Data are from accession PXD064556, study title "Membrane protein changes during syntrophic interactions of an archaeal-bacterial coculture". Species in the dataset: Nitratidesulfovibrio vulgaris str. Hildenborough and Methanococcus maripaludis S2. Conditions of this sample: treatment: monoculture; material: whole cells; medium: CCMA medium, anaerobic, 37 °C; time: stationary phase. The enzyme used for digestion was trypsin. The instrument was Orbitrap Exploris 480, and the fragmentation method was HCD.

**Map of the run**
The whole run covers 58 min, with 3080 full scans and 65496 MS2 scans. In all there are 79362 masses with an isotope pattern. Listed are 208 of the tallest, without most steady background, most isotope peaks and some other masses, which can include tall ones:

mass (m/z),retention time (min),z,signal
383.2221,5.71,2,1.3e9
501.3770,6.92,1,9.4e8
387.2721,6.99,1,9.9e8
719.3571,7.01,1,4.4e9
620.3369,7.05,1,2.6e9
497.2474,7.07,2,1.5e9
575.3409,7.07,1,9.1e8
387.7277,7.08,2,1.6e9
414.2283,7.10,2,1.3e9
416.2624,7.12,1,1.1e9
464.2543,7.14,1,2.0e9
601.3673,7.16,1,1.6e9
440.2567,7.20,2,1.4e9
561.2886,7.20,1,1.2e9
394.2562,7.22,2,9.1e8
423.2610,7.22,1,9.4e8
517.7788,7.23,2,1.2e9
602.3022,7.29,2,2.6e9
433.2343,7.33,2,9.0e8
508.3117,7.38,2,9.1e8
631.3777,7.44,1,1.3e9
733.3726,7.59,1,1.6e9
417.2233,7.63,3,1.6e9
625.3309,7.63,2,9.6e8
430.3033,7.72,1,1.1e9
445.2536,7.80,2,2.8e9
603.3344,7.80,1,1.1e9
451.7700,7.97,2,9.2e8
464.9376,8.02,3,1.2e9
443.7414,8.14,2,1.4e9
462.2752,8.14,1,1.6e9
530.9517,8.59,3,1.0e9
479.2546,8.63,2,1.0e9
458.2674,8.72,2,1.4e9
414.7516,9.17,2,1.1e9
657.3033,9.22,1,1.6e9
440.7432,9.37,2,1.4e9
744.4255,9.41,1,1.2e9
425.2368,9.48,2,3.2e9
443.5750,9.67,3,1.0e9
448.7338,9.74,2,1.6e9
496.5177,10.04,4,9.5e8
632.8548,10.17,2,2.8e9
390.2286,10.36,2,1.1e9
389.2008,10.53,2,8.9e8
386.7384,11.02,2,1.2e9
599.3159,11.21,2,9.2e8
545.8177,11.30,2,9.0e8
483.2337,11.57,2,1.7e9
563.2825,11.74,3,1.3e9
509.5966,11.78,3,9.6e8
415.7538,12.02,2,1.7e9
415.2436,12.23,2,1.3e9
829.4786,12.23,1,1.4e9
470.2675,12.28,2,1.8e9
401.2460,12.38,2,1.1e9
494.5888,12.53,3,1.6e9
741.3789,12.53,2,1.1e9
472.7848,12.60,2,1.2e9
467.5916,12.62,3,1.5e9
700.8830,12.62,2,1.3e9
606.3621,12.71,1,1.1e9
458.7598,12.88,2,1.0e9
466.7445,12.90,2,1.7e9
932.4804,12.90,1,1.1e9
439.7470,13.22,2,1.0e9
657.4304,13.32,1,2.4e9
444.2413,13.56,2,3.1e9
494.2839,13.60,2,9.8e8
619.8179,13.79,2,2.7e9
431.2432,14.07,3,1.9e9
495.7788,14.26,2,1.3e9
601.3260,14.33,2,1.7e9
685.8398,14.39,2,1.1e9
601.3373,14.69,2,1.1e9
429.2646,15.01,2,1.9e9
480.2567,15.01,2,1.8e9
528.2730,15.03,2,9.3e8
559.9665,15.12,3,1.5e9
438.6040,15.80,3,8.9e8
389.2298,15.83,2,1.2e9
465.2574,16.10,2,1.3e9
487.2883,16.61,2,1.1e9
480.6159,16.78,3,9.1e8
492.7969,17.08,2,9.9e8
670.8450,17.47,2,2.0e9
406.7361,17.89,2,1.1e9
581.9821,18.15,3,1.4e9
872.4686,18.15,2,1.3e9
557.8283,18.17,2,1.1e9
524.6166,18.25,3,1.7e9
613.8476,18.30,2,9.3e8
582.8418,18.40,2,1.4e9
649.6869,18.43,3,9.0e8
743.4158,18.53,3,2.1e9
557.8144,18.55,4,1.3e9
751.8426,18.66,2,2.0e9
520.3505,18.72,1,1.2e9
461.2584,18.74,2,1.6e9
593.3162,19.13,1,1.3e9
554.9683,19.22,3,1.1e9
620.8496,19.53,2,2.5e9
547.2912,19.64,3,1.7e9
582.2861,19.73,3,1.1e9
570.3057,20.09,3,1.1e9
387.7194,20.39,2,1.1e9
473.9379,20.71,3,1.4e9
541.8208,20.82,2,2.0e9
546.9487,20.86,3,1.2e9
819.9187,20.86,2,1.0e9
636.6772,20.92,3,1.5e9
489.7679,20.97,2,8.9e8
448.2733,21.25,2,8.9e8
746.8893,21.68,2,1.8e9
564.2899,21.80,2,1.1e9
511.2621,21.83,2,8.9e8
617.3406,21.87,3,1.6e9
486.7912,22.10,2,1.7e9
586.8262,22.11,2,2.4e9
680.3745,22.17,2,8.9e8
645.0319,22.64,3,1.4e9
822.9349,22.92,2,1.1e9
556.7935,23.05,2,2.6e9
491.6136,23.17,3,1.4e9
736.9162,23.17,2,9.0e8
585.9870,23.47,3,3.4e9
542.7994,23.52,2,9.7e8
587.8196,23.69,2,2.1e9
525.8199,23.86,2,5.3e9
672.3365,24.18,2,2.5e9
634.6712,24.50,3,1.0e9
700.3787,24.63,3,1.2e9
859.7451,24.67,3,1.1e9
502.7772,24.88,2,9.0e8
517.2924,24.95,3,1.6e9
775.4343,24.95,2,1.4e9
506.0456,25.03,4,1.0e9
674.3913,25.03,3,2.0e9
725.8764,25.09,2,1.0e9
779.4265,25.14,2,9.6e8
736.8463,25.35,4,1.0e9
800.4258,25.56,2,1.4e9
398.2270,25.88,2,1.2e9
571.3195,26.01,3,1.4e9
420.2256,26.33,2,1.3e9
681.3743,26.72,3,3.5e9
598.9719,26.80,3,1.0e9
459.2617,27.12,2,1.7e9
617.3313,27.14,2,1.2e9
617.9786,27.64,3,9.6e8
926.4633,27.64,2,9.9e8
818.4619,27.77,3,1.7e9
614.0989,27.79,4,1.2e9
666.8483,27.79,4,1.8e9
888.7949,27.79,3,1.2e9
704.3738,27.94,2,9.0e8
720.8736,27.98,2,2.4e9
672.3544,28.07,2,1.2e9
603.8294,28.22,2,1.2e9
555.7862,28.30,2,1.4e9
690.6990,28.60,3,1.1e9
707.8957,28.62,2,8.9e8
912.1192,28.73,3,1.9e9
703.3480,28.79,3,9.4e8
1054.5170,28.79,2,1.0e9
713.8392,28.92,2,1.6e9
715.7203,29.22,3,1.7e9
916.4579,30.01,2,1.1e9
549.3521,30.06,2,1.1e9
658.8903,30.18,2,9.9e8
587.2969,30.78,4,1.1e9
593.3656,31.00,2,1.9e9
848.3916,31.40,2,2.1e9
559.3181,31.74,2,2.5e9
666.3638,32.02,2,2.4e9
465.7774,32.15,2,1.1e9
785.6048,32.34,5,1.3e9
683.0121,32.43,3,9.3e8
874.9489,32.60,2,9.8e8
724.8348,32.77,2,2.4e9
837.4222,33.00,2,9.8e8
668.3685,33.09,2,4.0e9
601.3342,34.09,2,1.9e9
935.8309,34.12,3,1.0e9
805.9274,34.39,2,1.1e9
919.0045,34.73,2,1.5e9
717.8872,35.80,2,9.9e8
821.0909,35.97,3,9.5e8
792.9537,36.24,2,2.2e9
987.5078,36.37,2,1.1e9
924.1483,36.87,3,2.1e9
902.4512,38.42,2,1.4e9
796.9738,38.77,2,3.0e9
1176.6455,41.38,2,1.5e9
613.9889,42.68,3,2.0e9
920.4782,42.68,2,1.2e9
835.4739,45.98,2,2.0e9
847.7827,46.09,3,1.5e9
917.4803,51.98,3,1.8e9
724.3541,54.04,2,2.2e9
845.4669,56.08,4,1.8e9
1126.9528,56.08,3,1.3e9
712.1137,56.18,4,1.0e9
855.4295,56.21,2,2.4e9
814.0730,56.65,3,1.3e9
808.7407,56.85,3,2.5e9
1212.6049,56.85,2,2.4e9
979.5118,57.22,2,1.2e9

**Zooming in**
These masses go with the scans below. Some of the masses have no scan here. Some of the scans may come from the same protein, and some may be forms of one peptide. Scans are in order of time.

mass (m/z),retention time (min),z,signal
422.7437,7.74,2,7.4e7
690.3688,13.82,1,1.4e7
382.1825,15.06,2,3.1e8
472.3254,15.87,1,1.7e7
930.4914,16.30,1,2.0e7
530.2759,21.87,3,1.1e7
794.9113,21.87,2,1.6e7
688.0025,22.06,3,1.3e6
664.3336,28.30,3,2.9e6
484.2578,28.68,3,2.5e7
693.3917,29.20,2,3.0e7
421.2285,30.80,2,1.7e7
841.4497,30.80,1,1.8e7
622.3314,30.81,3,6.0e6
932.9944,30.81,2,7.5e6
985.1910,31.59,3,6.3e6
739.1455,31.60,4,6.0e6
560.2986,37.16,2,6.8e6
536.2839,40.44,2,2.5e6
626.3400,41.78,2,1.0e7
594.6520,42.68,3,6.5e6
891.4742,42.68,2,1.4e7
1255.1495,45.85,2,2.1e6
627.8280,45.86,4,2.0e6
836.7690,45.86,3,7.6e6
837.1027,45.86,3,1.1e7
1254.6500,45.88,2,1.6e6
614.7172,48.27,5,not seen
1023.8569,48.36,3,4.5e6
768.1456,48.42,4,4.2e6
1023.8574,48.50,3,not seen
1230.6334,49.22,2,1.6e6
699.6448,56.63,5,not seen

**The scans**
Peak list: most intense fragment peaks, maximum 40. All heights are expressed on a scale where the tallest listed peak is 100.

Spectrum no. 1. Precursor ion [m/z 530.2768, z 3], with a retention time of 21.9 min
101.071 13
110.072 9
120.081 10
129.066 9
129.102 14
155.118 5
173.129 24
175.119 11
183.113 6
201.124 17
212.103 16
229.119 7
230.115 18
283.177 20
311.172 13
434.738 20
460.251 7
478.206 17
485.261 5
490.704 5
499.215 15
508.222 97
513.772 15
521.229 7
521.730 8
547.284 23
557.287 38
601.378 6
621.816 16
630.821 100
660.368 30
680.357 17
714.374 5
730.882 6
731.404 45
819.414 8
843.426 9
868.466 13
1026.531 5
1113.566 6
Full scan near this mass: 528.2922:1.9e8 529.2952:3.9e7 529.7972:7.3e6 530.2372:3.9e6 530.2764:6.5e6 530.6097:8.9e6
Peptide: GATVFSGTHALSGVER [confident, 99%]
Protein: Pyruvate kinase C-terminal domain-containing protein (MMP0905, Q6LYT3)
What each peak is:
mz,ion
630.821,y12^2+
731.404,y7
557.287,y11^2+
660.368,y6
173.129,int. TV-CO
547.284,y5
434.738,y8^2+
230.115,b3
680.357,y13^2+
201.124,int. TV
212.103,b3-H2O
621.816,y12-H2O^2+
513.772,y10^2+
101.071,a2
868.466,y8
311.172,b4-H2O
175.119,y1
120.081,F immonium
110.072,H immonium
129.066,b2
229.119,int. VE
460.251,y4
1113.566,y11
730.882,y14^2+
183.113,int. TV-H2O
714.374,y7-NH3
485.261,y9^2+
1026.531,y10

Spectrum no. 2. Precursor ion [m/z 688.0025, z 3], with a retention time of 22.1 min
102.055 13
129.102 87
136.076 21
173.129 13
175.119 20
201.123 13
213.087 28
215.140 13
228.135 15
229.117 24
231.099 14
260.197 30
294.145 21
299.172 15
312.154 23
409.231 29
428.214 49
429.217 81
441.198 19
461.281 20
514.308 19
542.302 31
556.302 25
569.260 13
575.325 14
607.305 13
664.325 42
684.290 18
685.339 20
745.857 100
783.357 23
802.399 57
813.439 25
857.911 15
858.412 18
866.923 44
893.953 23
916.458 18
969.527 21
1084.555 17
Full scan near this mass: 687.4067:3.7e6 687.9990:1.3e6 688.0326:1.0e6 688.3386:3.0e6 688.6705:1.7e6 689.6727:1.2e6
Peptide: ETVEIYNEDGVKEFPHR [confident, 99%]
Protein: Related to ehbP of Methanothermobacter thermautotrophicus (MMP0940, Q6LYP8)
What each peak is:
mz,ion
745.857,y12^2+
802.399,y13^2+
866.923,y14^2+
664.325,y11^2+
409.231,y3
213.087,b2-H2O
813.439,y6
556.302,y4
229.117,int. VE
312.154,b3-H2O
136.076,Y immonium
969.527,y8
175.119,y1
685.339,y5
441.198,b4-H2O
858.412,y14-NH3^2+
916.458,y15^2+
1084.555,y9
857.911,y14-H2O^2+
231.099,b2
201.123,int. TV
173.129,int. TV-CO
607.305,y10^2+
102.055,a1

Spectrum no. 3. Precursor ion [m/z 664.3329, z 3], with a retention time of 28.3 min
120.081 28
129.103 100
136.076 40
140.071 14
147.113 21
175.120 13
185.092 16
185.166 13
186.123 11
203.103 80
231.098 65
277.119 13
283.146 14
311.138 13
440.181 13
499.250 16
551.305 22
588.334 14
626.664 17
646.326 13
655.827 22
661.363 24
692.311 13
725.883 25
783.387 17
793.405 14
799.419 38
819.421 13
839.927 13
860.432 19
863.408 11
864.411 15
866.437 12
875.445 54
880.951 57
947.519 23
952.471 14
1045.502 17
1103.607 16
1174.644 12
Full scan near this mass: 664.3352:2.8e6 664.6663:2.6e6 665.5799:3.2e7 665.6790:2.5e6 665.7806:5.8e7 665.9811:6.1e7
Peptide: TEYFEFAGVKNTENTLK [confident, 99%]
Protein: Pyruvate kinase C-terminal domain-containing protein (MMP0905, Q6LYT3)
What each peak is:
mz,ion
129.103,y1-H2O
203.103,a2
231.098,b2
880.951,y15^2+
136.076,Y immonium
799.419,y14^2+
120.081,F immonium
725.883,y13^2+
661.363,y12^2+
947.519,y8
147.113,y1
1103.607,y10
283.146,int. YF-CO
819.421,y7
277.119,int. FE
440.181,int. EYF
311.138,int. YF
1174.644,y11

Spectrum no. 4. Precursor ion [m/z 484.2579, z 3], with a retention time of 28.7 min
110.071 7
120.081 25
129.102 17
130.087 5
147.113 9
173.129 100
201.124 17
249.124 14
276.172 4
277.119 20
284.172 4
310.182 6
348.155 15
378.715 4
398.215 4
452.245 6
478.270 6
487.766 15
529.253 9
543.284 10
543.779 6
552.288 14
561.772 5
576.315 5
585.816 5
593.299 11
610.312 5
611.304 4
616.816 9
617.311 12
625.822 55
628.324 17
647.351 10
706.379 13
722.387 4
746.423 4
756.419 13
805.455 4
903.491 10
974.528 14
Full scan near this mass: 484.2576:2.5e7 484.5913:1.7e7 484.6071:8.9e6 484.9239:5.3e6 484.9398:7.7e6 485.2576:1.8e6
Peptide: SLFEAFKVMNHK [confident, 99%]
Protein: CBS domain (MMP0908, Q6LYT0)
What each peak is:
mz,ion
173.129,a2
625.822,y10^2+
120.081,F immonium
277.119,int. FE
628.324,y5
201.124,b2
129.102,y1-H2O
348.155,int. FEA
487.766,y8^2+
249.124,int. FE-CO
552.288,y9^2+
974.528,y8
756.419,y6
617.311,y10-NH3^2+
543.284,y9-H2O^2+
903.491,y7
147.113,y1
529.253,y4
616.816,y10-H2O^2+
110.071,H immonium
543.779,y9-NH3^2+
452.245,y7^2+
130.087,y1-NH3
284.172,y2
398.215,y3
611.304,y5-NH3
276.172,int. FK
378.715,y6^2+
Looks chimeric with: APLHEVVLDMSIK/3 at m/z 484.60, with y4 478.270, y5 593.299, b6 647.351, y6 706.379, b7 746.423, y7 805.455

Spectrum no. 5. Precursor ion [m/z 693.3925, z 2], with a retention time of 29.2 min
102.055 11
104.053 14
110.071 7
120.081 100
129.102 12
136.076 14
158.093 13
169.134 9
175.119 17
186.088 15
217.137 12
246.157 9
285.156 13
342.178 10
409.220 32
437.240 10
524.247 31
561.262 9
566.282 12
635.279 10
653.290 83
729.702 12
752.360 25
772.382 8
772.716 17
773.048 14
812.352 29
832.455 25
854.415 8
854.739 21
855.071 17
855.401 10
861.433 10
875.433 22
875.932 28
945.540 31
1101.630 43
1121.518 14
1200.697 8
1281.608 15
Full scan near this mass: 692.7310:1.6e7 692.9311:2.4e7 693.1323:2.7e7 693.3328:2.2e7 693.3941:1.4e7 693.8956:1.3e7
Peptide: NAVGVISQTDILR [confident, 99%]
Protein: CBS domain (MMP0908, Q6LYT0)
What each peak is:
mz,ion
1101.630,y10
945.540,y8
832.455,y7
175.119,y1
186.088,b2
158.093,a2
285.156,b3
342.178,b4
1200.697,y11
Looks chimeric with: IMGHRQPGEDYKTVHPPLEEMDFVEDYAR/5 at m/z 692.73, with y2 246.157, y3 409.220, y4 524.247, y5 653.290, y6 752.360, b10 1121.518

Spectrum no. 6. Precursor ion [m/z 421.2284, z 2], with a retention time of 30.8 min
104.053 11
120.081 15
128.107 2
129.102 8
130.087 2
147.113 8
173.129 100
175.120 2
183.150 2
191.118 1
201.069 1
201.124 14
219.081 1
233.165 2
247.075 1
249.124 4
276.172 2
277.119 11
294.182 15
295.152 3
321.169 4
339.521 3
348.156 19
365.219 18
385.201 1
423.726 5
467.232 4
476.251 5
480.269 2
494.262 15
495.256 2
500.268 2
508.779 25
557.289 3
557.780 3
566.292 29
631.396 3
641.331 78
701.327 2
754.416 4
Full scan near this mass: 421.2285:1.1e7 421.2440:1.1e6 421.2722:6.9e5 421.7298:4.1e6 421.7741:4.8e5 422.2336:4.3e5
Relative to scan 4, this peptide measures about 609.31 Da lighter. Recurring here: scan 4's b2 and y1. Shifted by that mass, divided by the ion's charge: scan 4's y7 to 294.182 (y2 here), y8 to 365.219 (y3 here), y10^2+ to 321.169 (y5^2+ here).
Peptide: SLFEAFK [confident, 98%]
Protein: CBS domain (MMP0908, Q6LYT0)
What each peak is:
mz,ion
173.129,a2
641.331,y5
348.156,int. FEA
365.219,y3
120.081,F immonium
494.262,y4
294.182,y2
201.124,b2
277.119,int. FE
129.102,y1-H2O
147.113,y1
476.251,y4-H2O
249.124,int. FE-CO
321.169,y5^2+
754.416,y6
130.087,y1-NH3
276.172,y2-H2O

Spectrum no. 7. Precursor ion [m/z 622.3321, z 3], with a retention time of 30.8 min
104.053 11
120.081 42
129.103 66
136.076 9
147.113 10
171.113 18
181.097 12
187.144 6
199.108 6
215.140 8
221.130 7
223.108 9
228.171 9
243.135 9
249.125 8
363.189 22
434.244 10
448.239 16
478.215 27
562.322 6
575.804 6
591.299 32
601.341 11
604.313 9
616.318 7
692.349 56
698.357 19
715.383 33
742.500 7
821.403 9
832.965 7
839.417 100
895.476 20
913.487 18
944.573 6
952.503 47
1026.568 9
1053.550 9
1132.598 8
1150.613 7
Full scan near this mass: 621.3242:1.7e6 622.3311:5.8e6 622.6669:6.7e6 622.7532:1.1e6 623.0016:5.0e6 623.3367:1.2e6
Peptide: VKELMNPTIFTIDSEK [confident, 99%]
Protein: CBS domain (MMP0908, Q6LYT0)
What each peak is:
mz,ion
839.417,y7
129.103,y1-H2O
692.349,y6
952.503,y8
120.081,F immonium
715.383,b6
591.299,y5
478.215,y4
363.189,y3
895.476,b8-H2O
171.113,int. PT-CO
913.487,b8
448.239,b8-H2O^2+
181.097,int. PT-H2O
104.053,M immonium
601.341,b5
147.113,y1
1053.550,y9
1026.568,b9
821.403,y7-H2O
228.171,b2
243.135,int. EL
249.125,int. FT
215.140,int. TI
1132.598,y10-H2O
1150.613,y10
221.130,int. FT-CO
199.108,int. PT
575.804,y10^2+
187.144,int. TI-CO

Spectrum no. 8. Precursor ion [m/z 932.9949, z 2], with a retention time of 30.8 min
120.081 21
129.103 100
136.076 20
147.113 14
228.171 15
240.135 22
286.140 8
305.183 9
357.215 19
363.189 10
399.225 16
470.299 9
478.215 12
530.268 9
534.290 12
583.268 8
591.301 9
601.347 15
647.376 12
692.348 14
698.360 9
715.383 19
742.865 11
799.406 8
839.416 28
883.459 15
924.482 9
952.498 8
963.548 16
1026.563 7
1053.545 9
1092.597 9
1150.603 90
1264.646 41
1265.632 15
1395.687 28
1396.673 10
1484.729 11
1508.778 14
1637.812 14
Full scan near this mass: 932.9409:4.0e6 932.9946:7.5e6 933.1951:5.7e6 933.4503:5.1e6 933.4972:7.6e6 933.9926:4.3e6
The same neutral mass as scan 7, in a different charge state and at about the same time. The peaks in common include that scan's y3, y4, y5, y6, y7, y8, y9 and y10.
Peptide: VKELMNPTIFTIDSEK [confident, 99%]
Protein: CBS domain (MMP0908, Q6LYT0)
What each peak is:
mz,ion
129.103,y1-H2O
1150.603,y10
1264.646,y11
1395.687,y12
839.416,y7
120.081,F immonium
715.383,b6
357.215,b3
228.171,b2
883.459,y15^2+
1508.778,y13
1637.812,y14
692.348,y6
147.113,y1
478.215,y4
363.189,y3
470.299,b4
698.360,b6-NH3
924.482,parent-NH3^2+
591.301,y5
1053.545,y9
952.498,y8
1026.563,b9

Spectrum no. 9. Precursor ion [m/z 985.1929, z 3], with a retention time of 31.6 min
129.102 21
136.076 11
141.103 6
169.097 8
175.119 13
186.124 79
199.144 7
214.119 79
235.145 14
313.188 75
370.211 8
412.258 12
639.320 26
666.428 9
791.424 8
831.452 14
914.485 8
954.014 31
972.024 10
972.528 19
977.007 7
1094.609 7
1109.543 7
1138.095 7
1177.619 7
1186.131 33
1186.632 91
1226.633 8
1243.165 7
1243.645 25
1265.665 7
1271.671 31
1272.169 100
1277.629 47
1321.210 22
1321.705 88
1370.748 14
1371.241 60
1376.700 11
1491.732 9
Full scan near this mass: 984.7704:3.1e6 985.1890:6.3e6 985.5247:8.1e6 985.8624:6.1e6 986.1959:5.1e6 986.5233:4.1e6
Peptide: NVVVGNPTTEPIKIDVPAYDENWVKR [probable, 90%]
Protein: Related to ehbP of Methanothermobacter thermautotrophicus (MMP0940, Q6LYP8)
What each peak is:
mz,ion
214.119,b2
186.124,a2
313.188,b3
1277.629,y10
1186.131,y20^2+
1271.671,y22^2+
639.320,y10^2+
1321.210,y23^2+
972.528,y16^2+ 13C
831.452,y6
175.119,y1
412.258,b4
1376.700,y11
136.076,Y immonium
972.024,y16^2+
1491.732,y12
169.097,int. PA
370.211,int. VVGN
1177.619,y20-NH3^2+
199.144,int. VV
1109.543,y8
141.103,int. PA-CO

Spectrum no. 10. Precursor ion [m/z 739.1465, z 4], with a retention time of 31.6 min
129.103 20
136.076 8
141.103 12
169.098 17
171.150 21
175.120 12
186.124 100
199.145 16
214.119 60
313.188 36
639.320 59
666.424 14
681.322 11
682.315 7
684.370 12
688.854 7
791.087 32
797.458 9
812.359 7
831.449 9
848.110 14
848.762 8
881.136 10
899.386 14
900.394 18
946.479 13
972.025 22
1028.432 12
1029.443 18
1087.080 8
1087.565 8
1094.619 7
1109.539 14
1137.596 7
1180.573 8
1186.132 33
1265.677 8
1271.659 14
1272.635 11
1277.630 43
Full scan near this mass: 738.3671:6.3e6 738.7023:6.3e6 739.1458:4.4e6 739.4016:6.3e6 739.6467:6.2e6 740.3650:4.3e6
Same neutral mass as scan 9, at another charge and at about the same time. The peaks in common include that scan's y1, y6, y8, y10, y10^2+, y16^2+, y20^2+ and y22^2+.
Peptide: NVVVGNPTTEPIKIDVPAYDENWVKR [confident, 99%]
Protein: Related to ehbP of Methanothermobacter thermautotrophicus (MMP0940, Q6LYP8)
What each peak is:
mz,ion
186.124,a2
214.119,b2
639.320,y10^2+
1277.630,y10
313.188,b3
1186.132,y20^2+
791.087,y20^3+
972.025,y16^2+
171.150,int. VV-CO
169.098,int. PA
199.145,int. VV
1271.659,y22^2+
1109.539,y8
666.424,int. PIKIDV
848.110,y22^3+
946.479,y7
175.120,y1
141.103,int. PA-CO
881.136,y23^3+
831.449,y6
1087.080,y18^2+
1180.573,y9
136.076,Y immonium
1137.596,y19^2+
688.854,y11^2+
Looks chimeric with: NNKDIVITSSLESMDEVYR/3 at m/z 738.37, with y5 681.322, b6 684.370, b7 797.458, y6 812.359, y8 1028.432

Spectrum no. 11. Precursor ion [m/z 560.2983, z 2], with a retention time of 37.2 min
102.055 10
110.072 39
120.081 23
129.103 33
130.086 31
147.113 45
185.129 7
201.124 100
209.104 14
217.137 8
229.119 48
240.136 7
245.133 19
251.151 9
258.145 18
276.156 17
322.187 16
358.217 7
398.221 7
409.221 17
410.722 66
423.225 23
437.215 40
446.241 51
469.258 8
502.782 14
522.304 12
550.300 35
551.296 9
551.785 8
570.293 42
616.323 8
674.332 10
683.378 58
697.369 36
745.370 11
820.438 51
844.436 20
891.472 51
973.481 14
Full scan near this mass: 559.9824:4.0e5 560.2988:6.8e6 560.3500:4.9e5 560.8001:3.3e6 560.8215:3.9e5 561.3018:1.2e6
Peptide: DLAHLFFEK [probable, 85%]; or DLAHIFFEK [unlikely, 15%]
The I/L forms fit the peaks equally well.
Protein: CBS domain (MMP0908, Q6LYT0)
What each peak is (top candidate):
mz,ion
201.124,a2
410.722,y6^2+
683.378,y5
891.472,y7
446.241,y7^2+
820.438,y6
229.119,b2
147.113,y1
570.293,y4
437.215,b4
110.072,H immonium
697.369,b6
550.300,b5
129.103,y1-H2O
130.086,y1-NH3
423.225,y3
120.081,F immonium
844.436,b7
258.145,y2-H2O
409.221,a4
276.156,y2
322.187,int. LAH
973.481,b8
209.104,int. AH
502.782,y8^2+
522.304,a5
102.055,E immonium
251.151,int. HL
551.296,parent-H2O^2+
551.785,parent-NH3^2+
469.258,int. AHLF
398.221,int. HLF
185.129,int. LA

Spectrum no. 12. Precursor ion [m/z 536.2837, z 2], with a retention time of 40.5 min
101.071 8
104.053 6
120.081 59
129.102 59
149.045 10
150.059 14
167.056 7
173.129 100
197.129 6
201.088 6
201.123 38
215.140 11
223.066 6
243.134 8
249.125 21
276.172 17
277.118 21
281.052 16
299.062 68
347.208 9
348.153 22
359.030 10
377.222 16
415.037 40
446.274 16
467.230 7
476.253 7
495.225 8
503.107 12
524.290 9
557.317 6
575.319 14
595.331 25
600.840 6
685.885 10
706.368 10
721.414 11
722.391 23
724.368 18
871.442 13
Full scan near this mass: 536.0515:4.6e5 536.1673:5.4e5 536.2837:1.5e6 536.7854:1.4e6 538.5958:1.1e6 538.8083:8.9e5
Relative to scan 6, the neutral mass is about 230.11 Da heavier. Shared peaks include scan 6's b2. Shifted by that mass: scan 6's y1 to 377.222 (y3 here), y2 to 524.290 (y4 here), y3 to 595.331 (y5 here), y4 to 724.368 (y6 here), y5 to 871.442 (y7 here).
Peptide: SLFEAFKVM [confident, 99%]
Protein: CBS domain (MMP0908, Q6LYT0)
What each peak is:
mz,ion
173.129,a2
120.081,F immonium
201.123,b2
595.331,y5
348.153,int. FEA
249.125,y2
277.118,int. FE
724.368,y6
276.172,int. FK
377.222,y3
446.274,int. AFKV
150.059,y1
871.442,y7
706.368,y6-H2O
524.290,y4
347.208,int. AFK
495.225,int. FEAF
476.253,int. EAFK
104.053,M immonium
201.088,int. EA

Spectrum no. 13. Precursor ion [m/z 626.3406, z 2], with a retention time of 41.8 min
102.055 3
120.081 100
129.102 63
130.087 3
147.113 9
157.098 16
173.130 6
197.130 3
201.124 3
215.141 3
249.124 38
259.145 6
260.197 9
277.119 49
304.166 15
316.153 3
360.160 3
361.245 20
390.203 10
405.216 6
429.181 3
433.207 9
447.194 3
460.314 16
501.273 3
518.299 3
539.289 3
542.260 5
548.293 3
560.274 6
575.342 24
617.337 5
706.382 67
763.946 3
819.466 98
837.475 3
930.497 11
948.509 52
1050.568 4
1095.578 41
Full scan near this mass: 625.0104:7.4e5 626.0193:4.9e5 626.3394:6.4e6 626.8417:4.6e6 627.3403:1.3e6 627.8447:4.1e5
Peptide: GVFELMDVTLK [confident, 99%]
Protein: CBS domain (MMP0908, Q6LYT0)
What each peak is:
mz,ion
120.081,F immonium
819.466,y7
706.382,y6
129.102,a2
948.509,y8
277.119,int. FE
1095.578,y9
249.124,int. FE-CO
575.342,y5
361.245,y3
157.098,b2
460.314,y4
304.166,b3
930.497,y8-H2O
390.203,int. FEL
260.197,y2
147.113,y1
433.207,b4
405.216,a4
173.130,int. VT-CO
617.337,parent-H2O^2+
360.160,int. LMD
539.289,y9-H2O^2+
130.087,y1-NH3
447.194,int. MDVT
215.141,int. TL
102.055,E immonium
316.153,int. DVT
548.293,y9^2+
201.124,int. VT
197.130,int. TL-H2O

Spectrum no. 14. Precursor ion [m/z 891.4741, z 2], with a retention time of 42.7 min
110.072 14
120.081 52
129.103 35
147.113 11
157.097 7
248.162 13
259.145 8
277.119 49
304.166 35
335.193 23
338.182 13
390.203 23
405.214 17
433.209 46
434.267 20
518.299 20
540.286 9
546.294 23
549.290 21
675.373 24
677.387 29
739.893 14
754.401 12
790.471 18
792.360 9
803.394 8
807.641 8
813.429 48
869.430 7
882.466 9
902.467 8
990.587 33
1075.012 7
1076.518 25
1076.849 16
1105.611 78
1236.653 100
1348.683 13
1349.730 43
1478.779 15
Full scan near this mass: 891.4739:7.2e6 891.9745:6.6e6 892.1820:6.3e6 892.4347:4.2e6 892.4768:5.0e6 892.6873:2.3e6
Relative to scan 13, this peptide measures about 530.27 Da heavier. Shared peaks include scan 13's b2, b3, b4 and y1. Moved by the same mass: scan 13's y2 to 790.471 (y7 here), y4 to 990.587 (y9 here), y5 to 1105.611 (y10 here), y6 to 1236.653 (y11 here), y7 to 1349.730 (y12 here).
Peptide: GVFELMDVTLKDVSTK [confident, 99%]
Protein: CBS domain (MMP0908, Q6LYT0)
What each peak is:
mz,ion
1236.653,y11
1105.611,y10
120.081,F immonium
277.119,int. FE
813.429,y14^2+
433.209,b4
1349.730,y12
304.166,b3
129.103,a2
990.587,y9
677.387,y6
675.373,y12^2+
546.294,b5
335.193,y3
390.203,int. FEL
549.290,y5
518.299,a5
790.471,y7
405.214,a4
1478.779,y13
739.893,y13^2+
248.162,y2
1348.683,b12
147.113,y1
792.360,b7
882.466,parent-H2O^2+
157.097,b2

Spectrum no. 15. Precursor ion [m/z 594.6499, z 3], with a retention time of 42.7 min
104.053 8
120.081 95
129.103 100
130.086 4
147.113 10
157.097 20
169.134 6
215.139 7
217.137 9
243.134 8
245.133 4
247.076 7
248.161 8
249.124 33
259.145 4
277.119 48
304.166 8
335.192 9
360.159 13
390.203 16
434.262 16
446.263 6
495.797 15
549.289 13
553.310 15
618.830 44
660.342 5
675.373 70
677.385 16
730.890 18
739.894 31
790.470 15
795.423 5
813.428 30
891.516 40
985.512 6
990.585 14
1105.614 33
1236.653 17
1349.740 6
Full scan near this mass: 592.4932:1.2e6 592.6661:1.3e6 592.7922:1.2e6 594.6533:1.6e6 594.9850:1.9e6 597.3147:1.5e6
Same neutral mass as scan 14, at another charge and at about the same time. The peaks in common include that scan's y7, y9, y10, y11, y12, y12^2+, y13^2+ and y14^2+.
Peptide: GVFELMDVTLKDVSTK [confident, 99%]
Protein: CBS domain (MMP0908, Q6LYT0)
What each peak is:
mz,ion
129.103,a2
120.081,F immonium
675.373,y12^2+
277.119,int. FE
618.830,y11^2+
891.516,y8
249.124,int. FE-CO
1105.614,y10
739.894,y13^2+
813.428,y14^2+
157.097,b2
730.890,y13-H2O^2+
1236.653,y11
390.203,int. FEL
677.385,y6
434.262,y4
553.310,y10^2+
495.797,y9^2+
790.470,y7
990.585,y9
360.159,int. LMD
549.289,y5
147.113,y1
217.137,int. LM-CO
335.192,y3
243.134,int. EL
304.166,b3
104.053,M immonium
248.161,y2
247.076,int. MD
215.139,int. TL
446.263,y8^2+
1349.740,y12
245.133,int. LM
130.086,y1-NH3

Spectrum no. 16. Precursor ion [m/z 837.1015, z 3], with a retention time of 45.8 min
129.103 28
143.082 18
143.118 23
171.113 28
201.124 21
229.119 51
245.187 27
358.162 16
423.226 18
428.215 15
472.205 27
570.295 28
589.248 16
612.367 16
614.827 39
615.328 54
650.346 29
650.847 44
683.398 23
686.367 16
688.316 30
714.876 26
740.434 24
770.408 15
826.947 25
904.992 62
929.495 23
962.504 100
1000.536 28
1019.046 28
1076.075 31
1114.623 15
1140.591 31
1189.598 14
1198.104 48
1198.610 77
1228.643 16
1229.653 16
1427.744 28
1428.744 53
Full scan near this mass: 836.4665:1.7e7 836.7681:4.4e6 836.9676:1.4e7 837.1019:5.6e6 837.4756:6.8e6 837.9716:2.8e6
Peptide: IDENIDGVITYRDLAHLFFEK as its M+1 isotope [probable, 90%]; or IDENIDGVITYRDLAHIFFEK as its M+1 isotope [unlikely, 5%]
The I/L forms fit the peaks equally well.
Protein: CBS domain (MMP0908, Q6LYT0)
What each peak is (top candidate):
mz,ion
962.504,y16^2+
1198.610,y20^2+ 13C
904.992,y15^2+
229.119,b2
1198.104,y20^2+
1140.591,y19^2+
1076.075,y18^2+
1019.046,y17^2+
129.103,y1-H2O
570.295,y4
472.205,b4
826.947,y13^2+
201.124,a2
423.226,y3
358.162,b3
770.408,y12^2+
1189.598,y20-NH3^2+

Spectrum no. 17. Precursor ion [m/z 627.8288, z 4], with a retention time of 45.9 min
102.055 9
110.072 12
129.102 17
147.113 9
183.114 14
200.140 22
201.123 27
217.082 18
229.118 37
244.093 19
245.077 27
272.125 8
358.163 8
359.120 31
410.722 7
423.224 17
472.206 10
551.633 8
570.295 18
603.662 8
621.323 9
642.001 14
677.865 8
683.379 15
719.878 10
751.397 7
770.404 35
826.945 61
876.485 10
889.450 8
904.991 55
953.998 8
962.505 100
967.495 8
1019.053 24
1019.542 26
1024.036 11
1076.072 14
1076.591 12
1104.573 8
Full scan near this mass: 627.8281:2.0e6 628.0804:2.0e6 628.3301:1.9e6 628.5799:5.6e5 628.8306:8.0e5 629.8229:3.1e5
Relative to scan 11, this peptide measures about 1388.70 Da heavier. The peaks in common include that scan's y1, y3, y4, y5 and y6^2+.
Peptide: IDENIDGVITYRDLAHLFFEK [probable, 85%]; or IDENIDGVITYRDLAHIFFEK [unlikely, 15%]
The I/L forms fit the peaks equally well.
Protein: CBS domain (MMP0908, Q6LYT0)
What each peak is (top candidate):
mz,ion
962.505,y16^2+
826.945,y13^2+
904.991,y15^2+
229.118,b2
770.404,y12^2+
359.120,int. DEN
201.123,a2
245.077,int. DE
1019.053,y17^2+
244.093,int. EN
217.082,int. DE-CO
570.295,y4
129.102,y1-H2O
423.224,y3
683.379,y5
642.001,y16^3+
1076.072,y18^2+
110.072,H immonium
719.878,y11^2+
472.206,b4
876.485,y14^2+
102.055,E immonium
147.113,y1
551.633,y13^3+
603.662,y15^3+
358.163,b3
953.998,y16-NH3^2+
272.125,int. DGV
410.722,y6^2+

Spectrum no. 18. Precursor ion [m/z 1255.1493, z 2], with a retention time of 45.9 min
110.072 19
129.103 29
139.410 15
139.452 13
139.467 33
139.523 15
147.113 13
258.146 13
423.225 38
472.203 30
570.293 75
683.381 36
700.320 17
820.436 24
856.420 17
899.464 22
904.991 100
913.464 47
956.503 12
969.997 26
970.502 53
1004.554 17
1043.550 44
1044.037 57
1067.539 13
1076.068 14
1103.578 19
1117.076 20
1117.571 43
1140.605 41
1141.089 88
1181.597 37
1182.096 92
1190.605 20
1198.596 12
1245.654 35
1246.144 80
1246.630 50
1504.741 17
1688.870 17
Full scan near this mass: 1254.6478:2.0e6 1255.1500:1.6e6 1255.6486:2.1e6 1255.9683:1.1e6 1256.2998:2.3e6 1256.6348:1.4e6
Peptide: IDENIDGVITYRDLAHLFFEK as its M+1 isotope [probable, 90%]; or IDENIDGVITYRDLAHIFFEK as its M+1 isotope [unlikely, 5%]
The I/L forms fit the peaks equally well.
Protein: CBS domain (MMP0908, Q6LYT0)
What each peak is (top candidate):
mz,ion
904.991,y15^2+
1182.096,b20^2+ 13C
1246.144,parent-NH3^2+
570.293,y4
970.502,b17^2+ 13C
913.464,b16^2+
1043.550,b18^2+
1117.571,b19^2+ 13C
1140.605,y19^2+
423.225,y3
1181.597,b20^2+
683.381,y5
1245.654,parent-H2O^2+
472.203,b4
129.103,y1-H2O
969.997,b17^2+
820.436,y6
1117.076,b19^2+
110.072,H immonium
1504.741,b13
700.320,b6
1004.554,y8
1688.870,b15
856.420,b8
1076.068,y18^2+
1067.539,y18-NH3^2+
258.146,y2-H2O
147.113,y1

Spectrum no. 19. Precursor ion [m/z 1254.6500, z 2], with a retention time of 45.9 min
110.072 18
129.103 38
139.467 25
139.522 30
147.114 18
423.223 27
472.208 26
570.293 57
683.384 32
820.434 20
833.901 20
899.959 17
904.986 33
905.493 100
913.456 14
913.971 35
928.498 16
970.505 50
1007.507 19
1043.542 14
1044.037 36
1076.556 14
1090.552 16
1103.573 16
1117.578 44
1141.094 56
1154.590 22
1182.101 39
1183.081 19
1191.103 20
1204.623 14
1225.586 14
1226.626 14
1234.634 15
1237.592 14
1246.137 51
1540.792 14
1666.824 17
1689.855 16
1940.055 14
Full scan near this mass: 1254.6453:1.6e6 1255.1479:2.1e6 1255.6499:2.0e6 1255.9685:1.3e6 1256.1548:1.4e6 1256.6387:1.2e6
The same neutral mass as scan 17, in a different charge state and at about the same time. Shared peaks include scan 17's b4, y1, y3, y4, y5 and y15^2+.
Peptide: IDENIDGVITYRDLAHLFFEK [likely, 75%]; or IDENIDGVITYRDLAHIFFEK [unlikely, 10%]
The I/L forms fit the peaks equally well.
Protein: CBS domain (MMP0908, Q6LYT0)
What each peak is (top candidate):
mz,ion
570.293,y4
1246.137,parent-NH3^2+
129.103,y1-H2O
904.986,y15^2+
683.384,y5
423.223,y3
472.208,b4
820.434,y6
110.072,H immonium
147.114,y1
913.456,b16^2+
1043.542,b18^2+

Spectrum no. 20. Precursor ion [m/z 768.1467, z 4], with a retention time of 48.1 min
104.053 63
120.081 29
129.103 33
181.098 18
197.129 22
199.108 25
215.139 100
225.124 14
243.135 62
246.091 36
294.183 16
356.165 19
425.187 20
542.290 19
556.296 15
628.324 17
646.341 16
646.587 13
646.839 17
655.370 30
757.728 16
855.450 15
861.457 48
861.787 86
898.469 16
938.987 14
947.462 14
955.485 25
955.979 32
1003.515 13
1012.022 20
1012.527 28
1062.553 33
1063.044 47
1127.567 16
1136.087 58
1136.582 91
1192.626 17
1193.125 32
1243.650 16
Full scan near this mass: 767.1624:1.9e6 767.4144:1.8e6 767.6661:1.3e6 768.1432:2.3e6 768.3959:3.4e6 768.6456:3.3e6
Peptide: ELMNPTIFTIDSEKSLFEAFKVMNHK [probable, 90%]
Protein: CBS domain (MMP0908, Q6LYT0)
What each peak is:
mz,ion
215.139,a2
1136.582,y19^2+ 13C
861.787,y22^3+ 13C
104.053,M immonium
243.135,b2
1136.087,y19^2+
861.457,y22^3+
246.091,int. MN
129.103,y1-H2O
1062.553,y18^2+
1193.125,y20^2+ 13C
955.979,y16^2+ 13C
120.081,F immonium
1012.527,y17^2+ 13C
199.108,int. PT
955.485,y16^2+
1012.022,y17^2+
356.165,b3-H2O
181.098,int. PT-H2O
1192.626,y20^2+
628.324,y5
757.728,y19^3+
1127.567,y19-NH3^2+
225.124,b2-H2O
1003.515,y17-NH3^2+

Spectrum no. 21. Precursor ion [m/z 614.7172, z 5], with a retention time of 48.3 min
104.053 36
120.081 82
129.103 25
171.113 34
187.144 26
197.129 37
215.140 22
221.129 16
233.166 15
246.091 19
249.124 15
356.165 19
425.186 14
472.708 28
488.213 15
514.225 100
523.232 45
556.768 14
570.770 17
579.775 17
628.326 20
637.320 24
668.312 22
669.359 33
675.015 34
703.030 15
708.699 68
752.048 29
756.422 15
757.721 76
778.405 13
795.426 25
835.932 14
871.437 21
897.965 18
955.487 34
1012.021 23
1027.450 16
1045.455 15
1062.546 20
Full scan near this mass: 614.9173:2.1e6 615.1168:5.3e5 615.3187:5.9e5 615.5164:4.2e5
Same neutral mass as scan 20, in a different charge state and at about the same time. Recurring here: scan 20's y5, y16^2+, y17^2+, y18^2+ and y19^3+.
Peptide: ELMNPTIFTIDSEKSLFEAFKVMNHK [probable, 90%]
Protein: CBS domain (MMP0908, Q6LYT0)
What each peak is:
mz,ion
120.081,F immonium
757.721,y19^3+
708.699,y18^3+
104.053,M immonium
955.487,y16^2+
675.015,y17^3+
129.103,y1-H2O
795.426,y20^3+
637.320,y16^3+
1012.021,y17^2+
215.140,a2
668.312,b6-H2O
1062.546,y18^2+
628.326,y5
356.165,b3-H2O
246.091,int. MN
897.965,y15^2+
221.129,int. FT-CO
249.124,int. FT
488.213,b4
756.422,y6

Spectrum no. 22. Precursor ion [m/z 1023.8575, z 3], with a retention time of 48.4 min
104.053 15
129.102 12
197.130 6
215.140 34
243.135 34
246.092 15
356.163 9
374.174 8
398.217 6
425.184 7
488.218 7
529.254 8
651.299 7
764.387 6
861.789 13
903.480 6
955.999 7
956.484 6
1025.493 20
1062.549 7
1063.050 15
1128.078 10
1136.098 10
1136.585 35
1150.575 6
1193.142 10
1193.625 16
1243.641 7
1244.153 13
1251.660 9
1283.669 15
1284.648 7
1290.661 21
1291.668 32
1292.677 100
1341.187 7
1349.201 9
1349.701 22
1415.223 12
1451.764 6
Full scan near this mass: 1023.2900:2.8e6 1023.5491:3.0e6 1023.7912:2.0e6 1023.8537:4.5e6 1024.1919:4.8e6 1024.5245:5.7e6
The same neutral mass as scan 20, in a different charge state and at about the same time. Recurring here: scan 20's b2, y18^2+ and y19^2+.
Peptide: ELMNPTIFTIDSEKSLFEAFKVMNHK [probable, 90%]
Protein: CBS domain (MMP0908, Q6LYT0)
What each peak is:
mz,ion
243.135,b2
215.140,a2
1291.668,y22^2+
104.053,M immonium
1063.050,y18^2+ 13C
129.102,y1-H2O
1136.098,y19^2+
356.163,b3-H2O
529.254,y4
374.174,b3
488.218,b4
1062.549,y18^2+
903.480,y7
398.217,y3

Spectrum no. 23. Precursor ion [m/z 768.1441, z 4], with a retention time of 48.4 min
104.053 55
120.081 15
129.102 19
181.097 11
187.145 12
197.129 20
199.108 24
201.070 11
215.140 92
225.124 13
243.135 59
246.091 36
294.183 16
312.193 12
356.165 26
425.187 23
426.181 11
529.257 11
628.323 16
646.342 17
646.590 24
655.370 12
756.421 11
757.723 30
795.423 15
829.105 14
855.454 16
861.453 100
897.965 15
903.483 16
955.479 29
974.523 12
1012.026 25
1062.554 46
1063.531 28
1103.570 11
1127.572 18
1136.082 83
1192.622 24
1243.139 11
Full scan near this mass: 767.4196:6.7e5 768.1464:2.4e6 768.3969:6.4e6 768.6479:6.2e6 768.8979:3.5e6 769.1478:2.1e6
Same neutral mass as scan 21, at another charge and at about the same time. Recurring here: scan 21's y5, y6, y15^2+, y16^2+, y17^2+, y18^2+, y19^3+ and y20^3+.
Peptide: ELMNPTIFTIDSEKSLFEAFKVMNHK [confident, 99%]
Protein: CBS domain (MMP0908, Q6LYT0)
What each peak is:
mz,ion
861.453,y22^3+
215.140,a2
1136.082,y19^2+
243.135,b2
104.053,M immonium
1062.554,y18^2+
246.091,int. MN
757.723,y19^3+
955.479,y16^2+
356.165,b3-H2O
1012.026,y17^2+
1192.622,y20^2+
199.108,int. PT
129.102,y1-H2O
1127.572,y19-NH3^2+
294.183,int. PTI-H2O
903.483,y7
628.323,y5
120.081,F immonium
795.423,y20^3+
897.965,y15^2+
829.105,y21^3+
225.124,b2-H2O
974.523,y8
312.193,int. PTI
529.257,y4
1243.139,y21^2+
181.097,int. PT-H2O
1103.570,y9
756.421,y6

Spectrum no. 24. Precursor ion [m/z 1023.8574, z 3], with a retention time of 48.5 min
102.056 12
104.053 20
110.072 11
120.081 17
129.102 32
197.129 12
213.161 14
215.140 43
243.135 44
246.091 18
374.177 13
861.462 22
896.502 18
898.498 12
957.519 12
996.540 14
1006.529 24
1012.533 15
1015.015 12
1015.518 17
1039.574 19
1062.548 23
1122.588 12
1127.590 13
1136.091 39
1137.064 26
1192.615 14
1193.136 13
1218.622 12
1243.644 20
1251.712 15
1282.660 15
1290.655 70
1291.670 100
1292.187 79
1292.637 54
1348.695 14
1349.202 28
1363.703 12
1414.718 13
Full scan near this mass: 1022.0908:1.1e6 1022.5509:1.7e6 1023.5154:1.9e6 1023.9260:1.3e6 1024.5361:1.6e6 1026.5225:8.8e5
Same precursor as scan 22 and at about the same time. The peaks in common include scan 22's b2, b3, y18^2+, y19^2+ and y22^2+.
Peptide: ELMNPTIFTIDSEKSLFEAFKVMNHK [probable, 90%]
Protein: CBS domain (MMP0908, Q6LYT0)
What each peak is:
mz,ion
1291.670,y22^2+
243.135,b2
215.140,a2
1136.091,y19^2+
129.102,y1-H2O
1349.202,y23^2+ 13C
1062.548,y18^2+
104.053,M immonium
120.081,F immonium
1282.660,y22-H2O^2+
1348.695,y23^2+
1192.615,y20^2+
374.177,b3
102.056,a1
1363.703,y11
110.072,H immonium

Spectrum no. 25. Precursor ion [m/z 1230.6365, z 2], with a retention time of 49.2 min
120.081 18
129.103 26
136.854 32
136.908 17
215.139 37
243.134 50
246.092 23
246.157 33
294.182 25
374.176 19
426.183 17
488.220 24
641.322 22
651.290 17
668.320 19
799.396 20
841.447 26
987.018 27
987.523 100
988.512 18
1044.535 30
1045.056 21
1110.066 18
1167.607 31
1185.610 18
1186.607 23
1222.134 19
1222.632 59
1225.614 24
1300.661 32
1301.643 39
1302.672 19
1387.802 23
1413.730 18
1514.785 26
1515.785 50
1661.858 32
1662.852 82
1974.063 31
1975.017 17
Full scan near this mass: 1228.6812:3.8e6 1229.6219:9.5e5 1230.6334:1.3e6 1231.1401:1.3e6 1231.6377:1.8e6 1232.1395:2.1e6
Compared with scan 24, the neutral mass is about 609.29 Da lighter. Shared peaks include that scan's b2 and b3. Shifted by that mass, divided by the ion's charge: scan 24's y22^2+ to 987.018 (y17^2+ here).
Peptide: ELMNPTIFTIDSEKSLFEAFK [probable, 90%]
Protein: CBS domain (MMP0908, Q6LYT0)
What each peak is:
mz,ion
243.134,b2
215.139,a2
1661.858,y14
1300.661,y11
1167.607,y10-H2O
987.018,y17^2+
841.447,y7
1514.785,y13
129.103,y1-H2O
294.182,y2
488.220,b4
1186.607,y10 13C
641.322,y5
799.396,b7
374.176,b3
1413.730,y12
1185.610,y10
120.081,F immonium

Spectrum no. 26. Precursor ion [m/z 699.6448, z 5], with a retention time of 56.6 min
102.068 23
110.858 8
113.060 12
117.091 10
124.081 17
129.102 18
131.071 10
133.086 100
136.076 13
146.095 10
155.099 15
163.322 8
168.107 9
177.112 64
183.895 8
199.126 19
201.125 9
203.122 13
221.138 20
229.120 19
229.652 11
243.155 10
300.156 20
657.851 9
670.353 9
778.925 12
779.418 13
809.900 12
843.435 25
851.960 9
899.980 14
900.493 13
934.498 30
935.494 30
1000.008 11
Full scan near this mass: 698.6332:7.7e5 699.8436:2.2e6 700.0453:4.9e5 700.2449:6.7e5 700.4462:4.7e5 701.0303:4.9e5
Peptide: not identified

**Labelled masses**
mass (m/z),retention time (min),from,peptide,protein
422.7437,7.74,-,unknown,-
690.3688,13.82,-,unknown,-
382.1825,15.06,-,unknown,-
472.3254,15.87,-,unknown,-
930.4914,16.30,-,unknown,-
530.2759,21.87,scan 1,GATVFSGTHALSGVER,Pyruvate kinase C-terminal domain-containing protein (Q6LYT3)
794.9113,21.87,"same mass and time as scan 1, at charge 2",GATVFSGTHALSGVER,Pyruvate kinase C-terminal domain-containing protein (Q6LYT3)
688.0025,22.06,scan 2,ETVEIYNEDGVKEFPHR,Related to ehbP of Methanothermobacter thermautotrophicus (Q6LYP8)
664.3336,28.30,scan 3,TEYFEFAGVKNTENTLK,Pyruvate kinase C-terminal domain-containing protein (Q6LYT3)
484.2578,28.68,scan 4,SLFEAFKVMNHK,CBS domain (Q6LYT0)
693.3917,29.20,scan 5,NAVGVISQTDILR,CBS domain (Q6LYT0)
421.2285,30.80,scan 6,SLFEAFK,CBS domain (Q6LYT0)
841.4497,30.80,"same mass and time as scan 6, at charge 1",SLFEAFK,CBS domain (Q6LYT0)
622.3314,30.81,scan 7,VKELMNPTIFTIDSEK,CBS domain (Q6LYT0)
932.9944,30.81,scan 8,VKELMNPTIFTIDSEK,CBS domain (Q6LYT0)
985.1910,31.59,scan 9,NVVVGNPTTEPIKIDVPAYDENWVKR,Related to ehbP of Methanothermobacter thermautotrophicus (Q6LYP8)
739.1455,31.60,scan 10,NVVVGNPTTEPIKIDVPAYDENWVKR,Related to ehbP of Methanothermobacter thermautotrophicus (Q6LYP8)
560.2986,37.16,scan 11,DLAHLFFEK,CBS domain (Q6LYT0)
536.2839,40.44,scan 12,SLFEAFKVM,CBS domain (Q6LYT0)
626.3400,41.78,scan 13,GVFELMDVTLK,CBS domain (Q6LYT0)
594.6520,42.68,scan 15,GVFELMDVTLKDVSTK,CBS domain (Q6LYT0)
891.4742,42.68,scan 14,GVFELMDVTLKDVSTK,CBS domain (Q6LYT0)
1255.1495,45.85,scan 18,IDENIDGVITYRDLAHLFFEK as its M+1 isotope,CBS domain (Q6LYT0)
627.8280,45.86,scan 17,IDENIDGVITYRDLAHLFFEK,CBS domain (Q6LYT0)
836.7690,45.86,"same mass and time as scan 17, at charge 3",IDENIDGVITYRDLAHLFFEK,CBS domain (Q6LYT0)
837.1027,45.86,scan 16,IDENIDGVITYRDLAHLFFEK as its M+1 isotope,CBS domain (Q6LYT0)
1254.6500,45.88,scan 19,IDENIDGVITYRDLAHLFFEK (I or L uncertain),CBS domain (Q6LYT0)
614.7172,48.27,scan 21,ELMNPTIFTIDSEKSLFEAFKVMNHK,CBS domain (Q6LYT0)
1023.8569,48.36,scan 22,ELMNPTIFTIDSEKSLFEAFKVMNHK,CBS domain (Q6LYT0)
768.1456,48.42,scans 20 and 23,ELMNPTIFTIDSEKSLFEAFKVMNHK,CBS domain (Q6LYT0)
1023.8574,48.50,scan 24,ELMNPTIFTIDSEKSLFEAFKVMNHK,CBS domain (Q6LYT0)
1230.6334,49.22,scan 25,ELMNPTIFTIDSEKSLFEAFK,CBS domain (Q6LYT0)
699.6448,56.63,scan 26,unknown,-

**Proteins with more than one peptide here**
- Scans 1 and 3: 2 peptides of Pyruvate kinase C-terminal domain-containing protein (MMP0905, Q6LYT3). These scans cover residues 8-24 and 92-107 of its 198 residues.
- Scans 2, 9 and 10: 2 peptides of Related to ehbP of Methanothermobacter thermautotrophicus (MMP0940, Q6LYP8). These scans cover residues 20-62 of its 95 residues.
- Scans 4, 5, 6, 7, 8, 11, 12, 13, 14, 15, 16, 17, 18, 19, 20, 21, 22, 23, 24 and 25: 11 peptides of CBS domain (MMP0908, Q6LYT0). These scans cover residues 3-30, 39-75 and 109-121 of its 126 residues.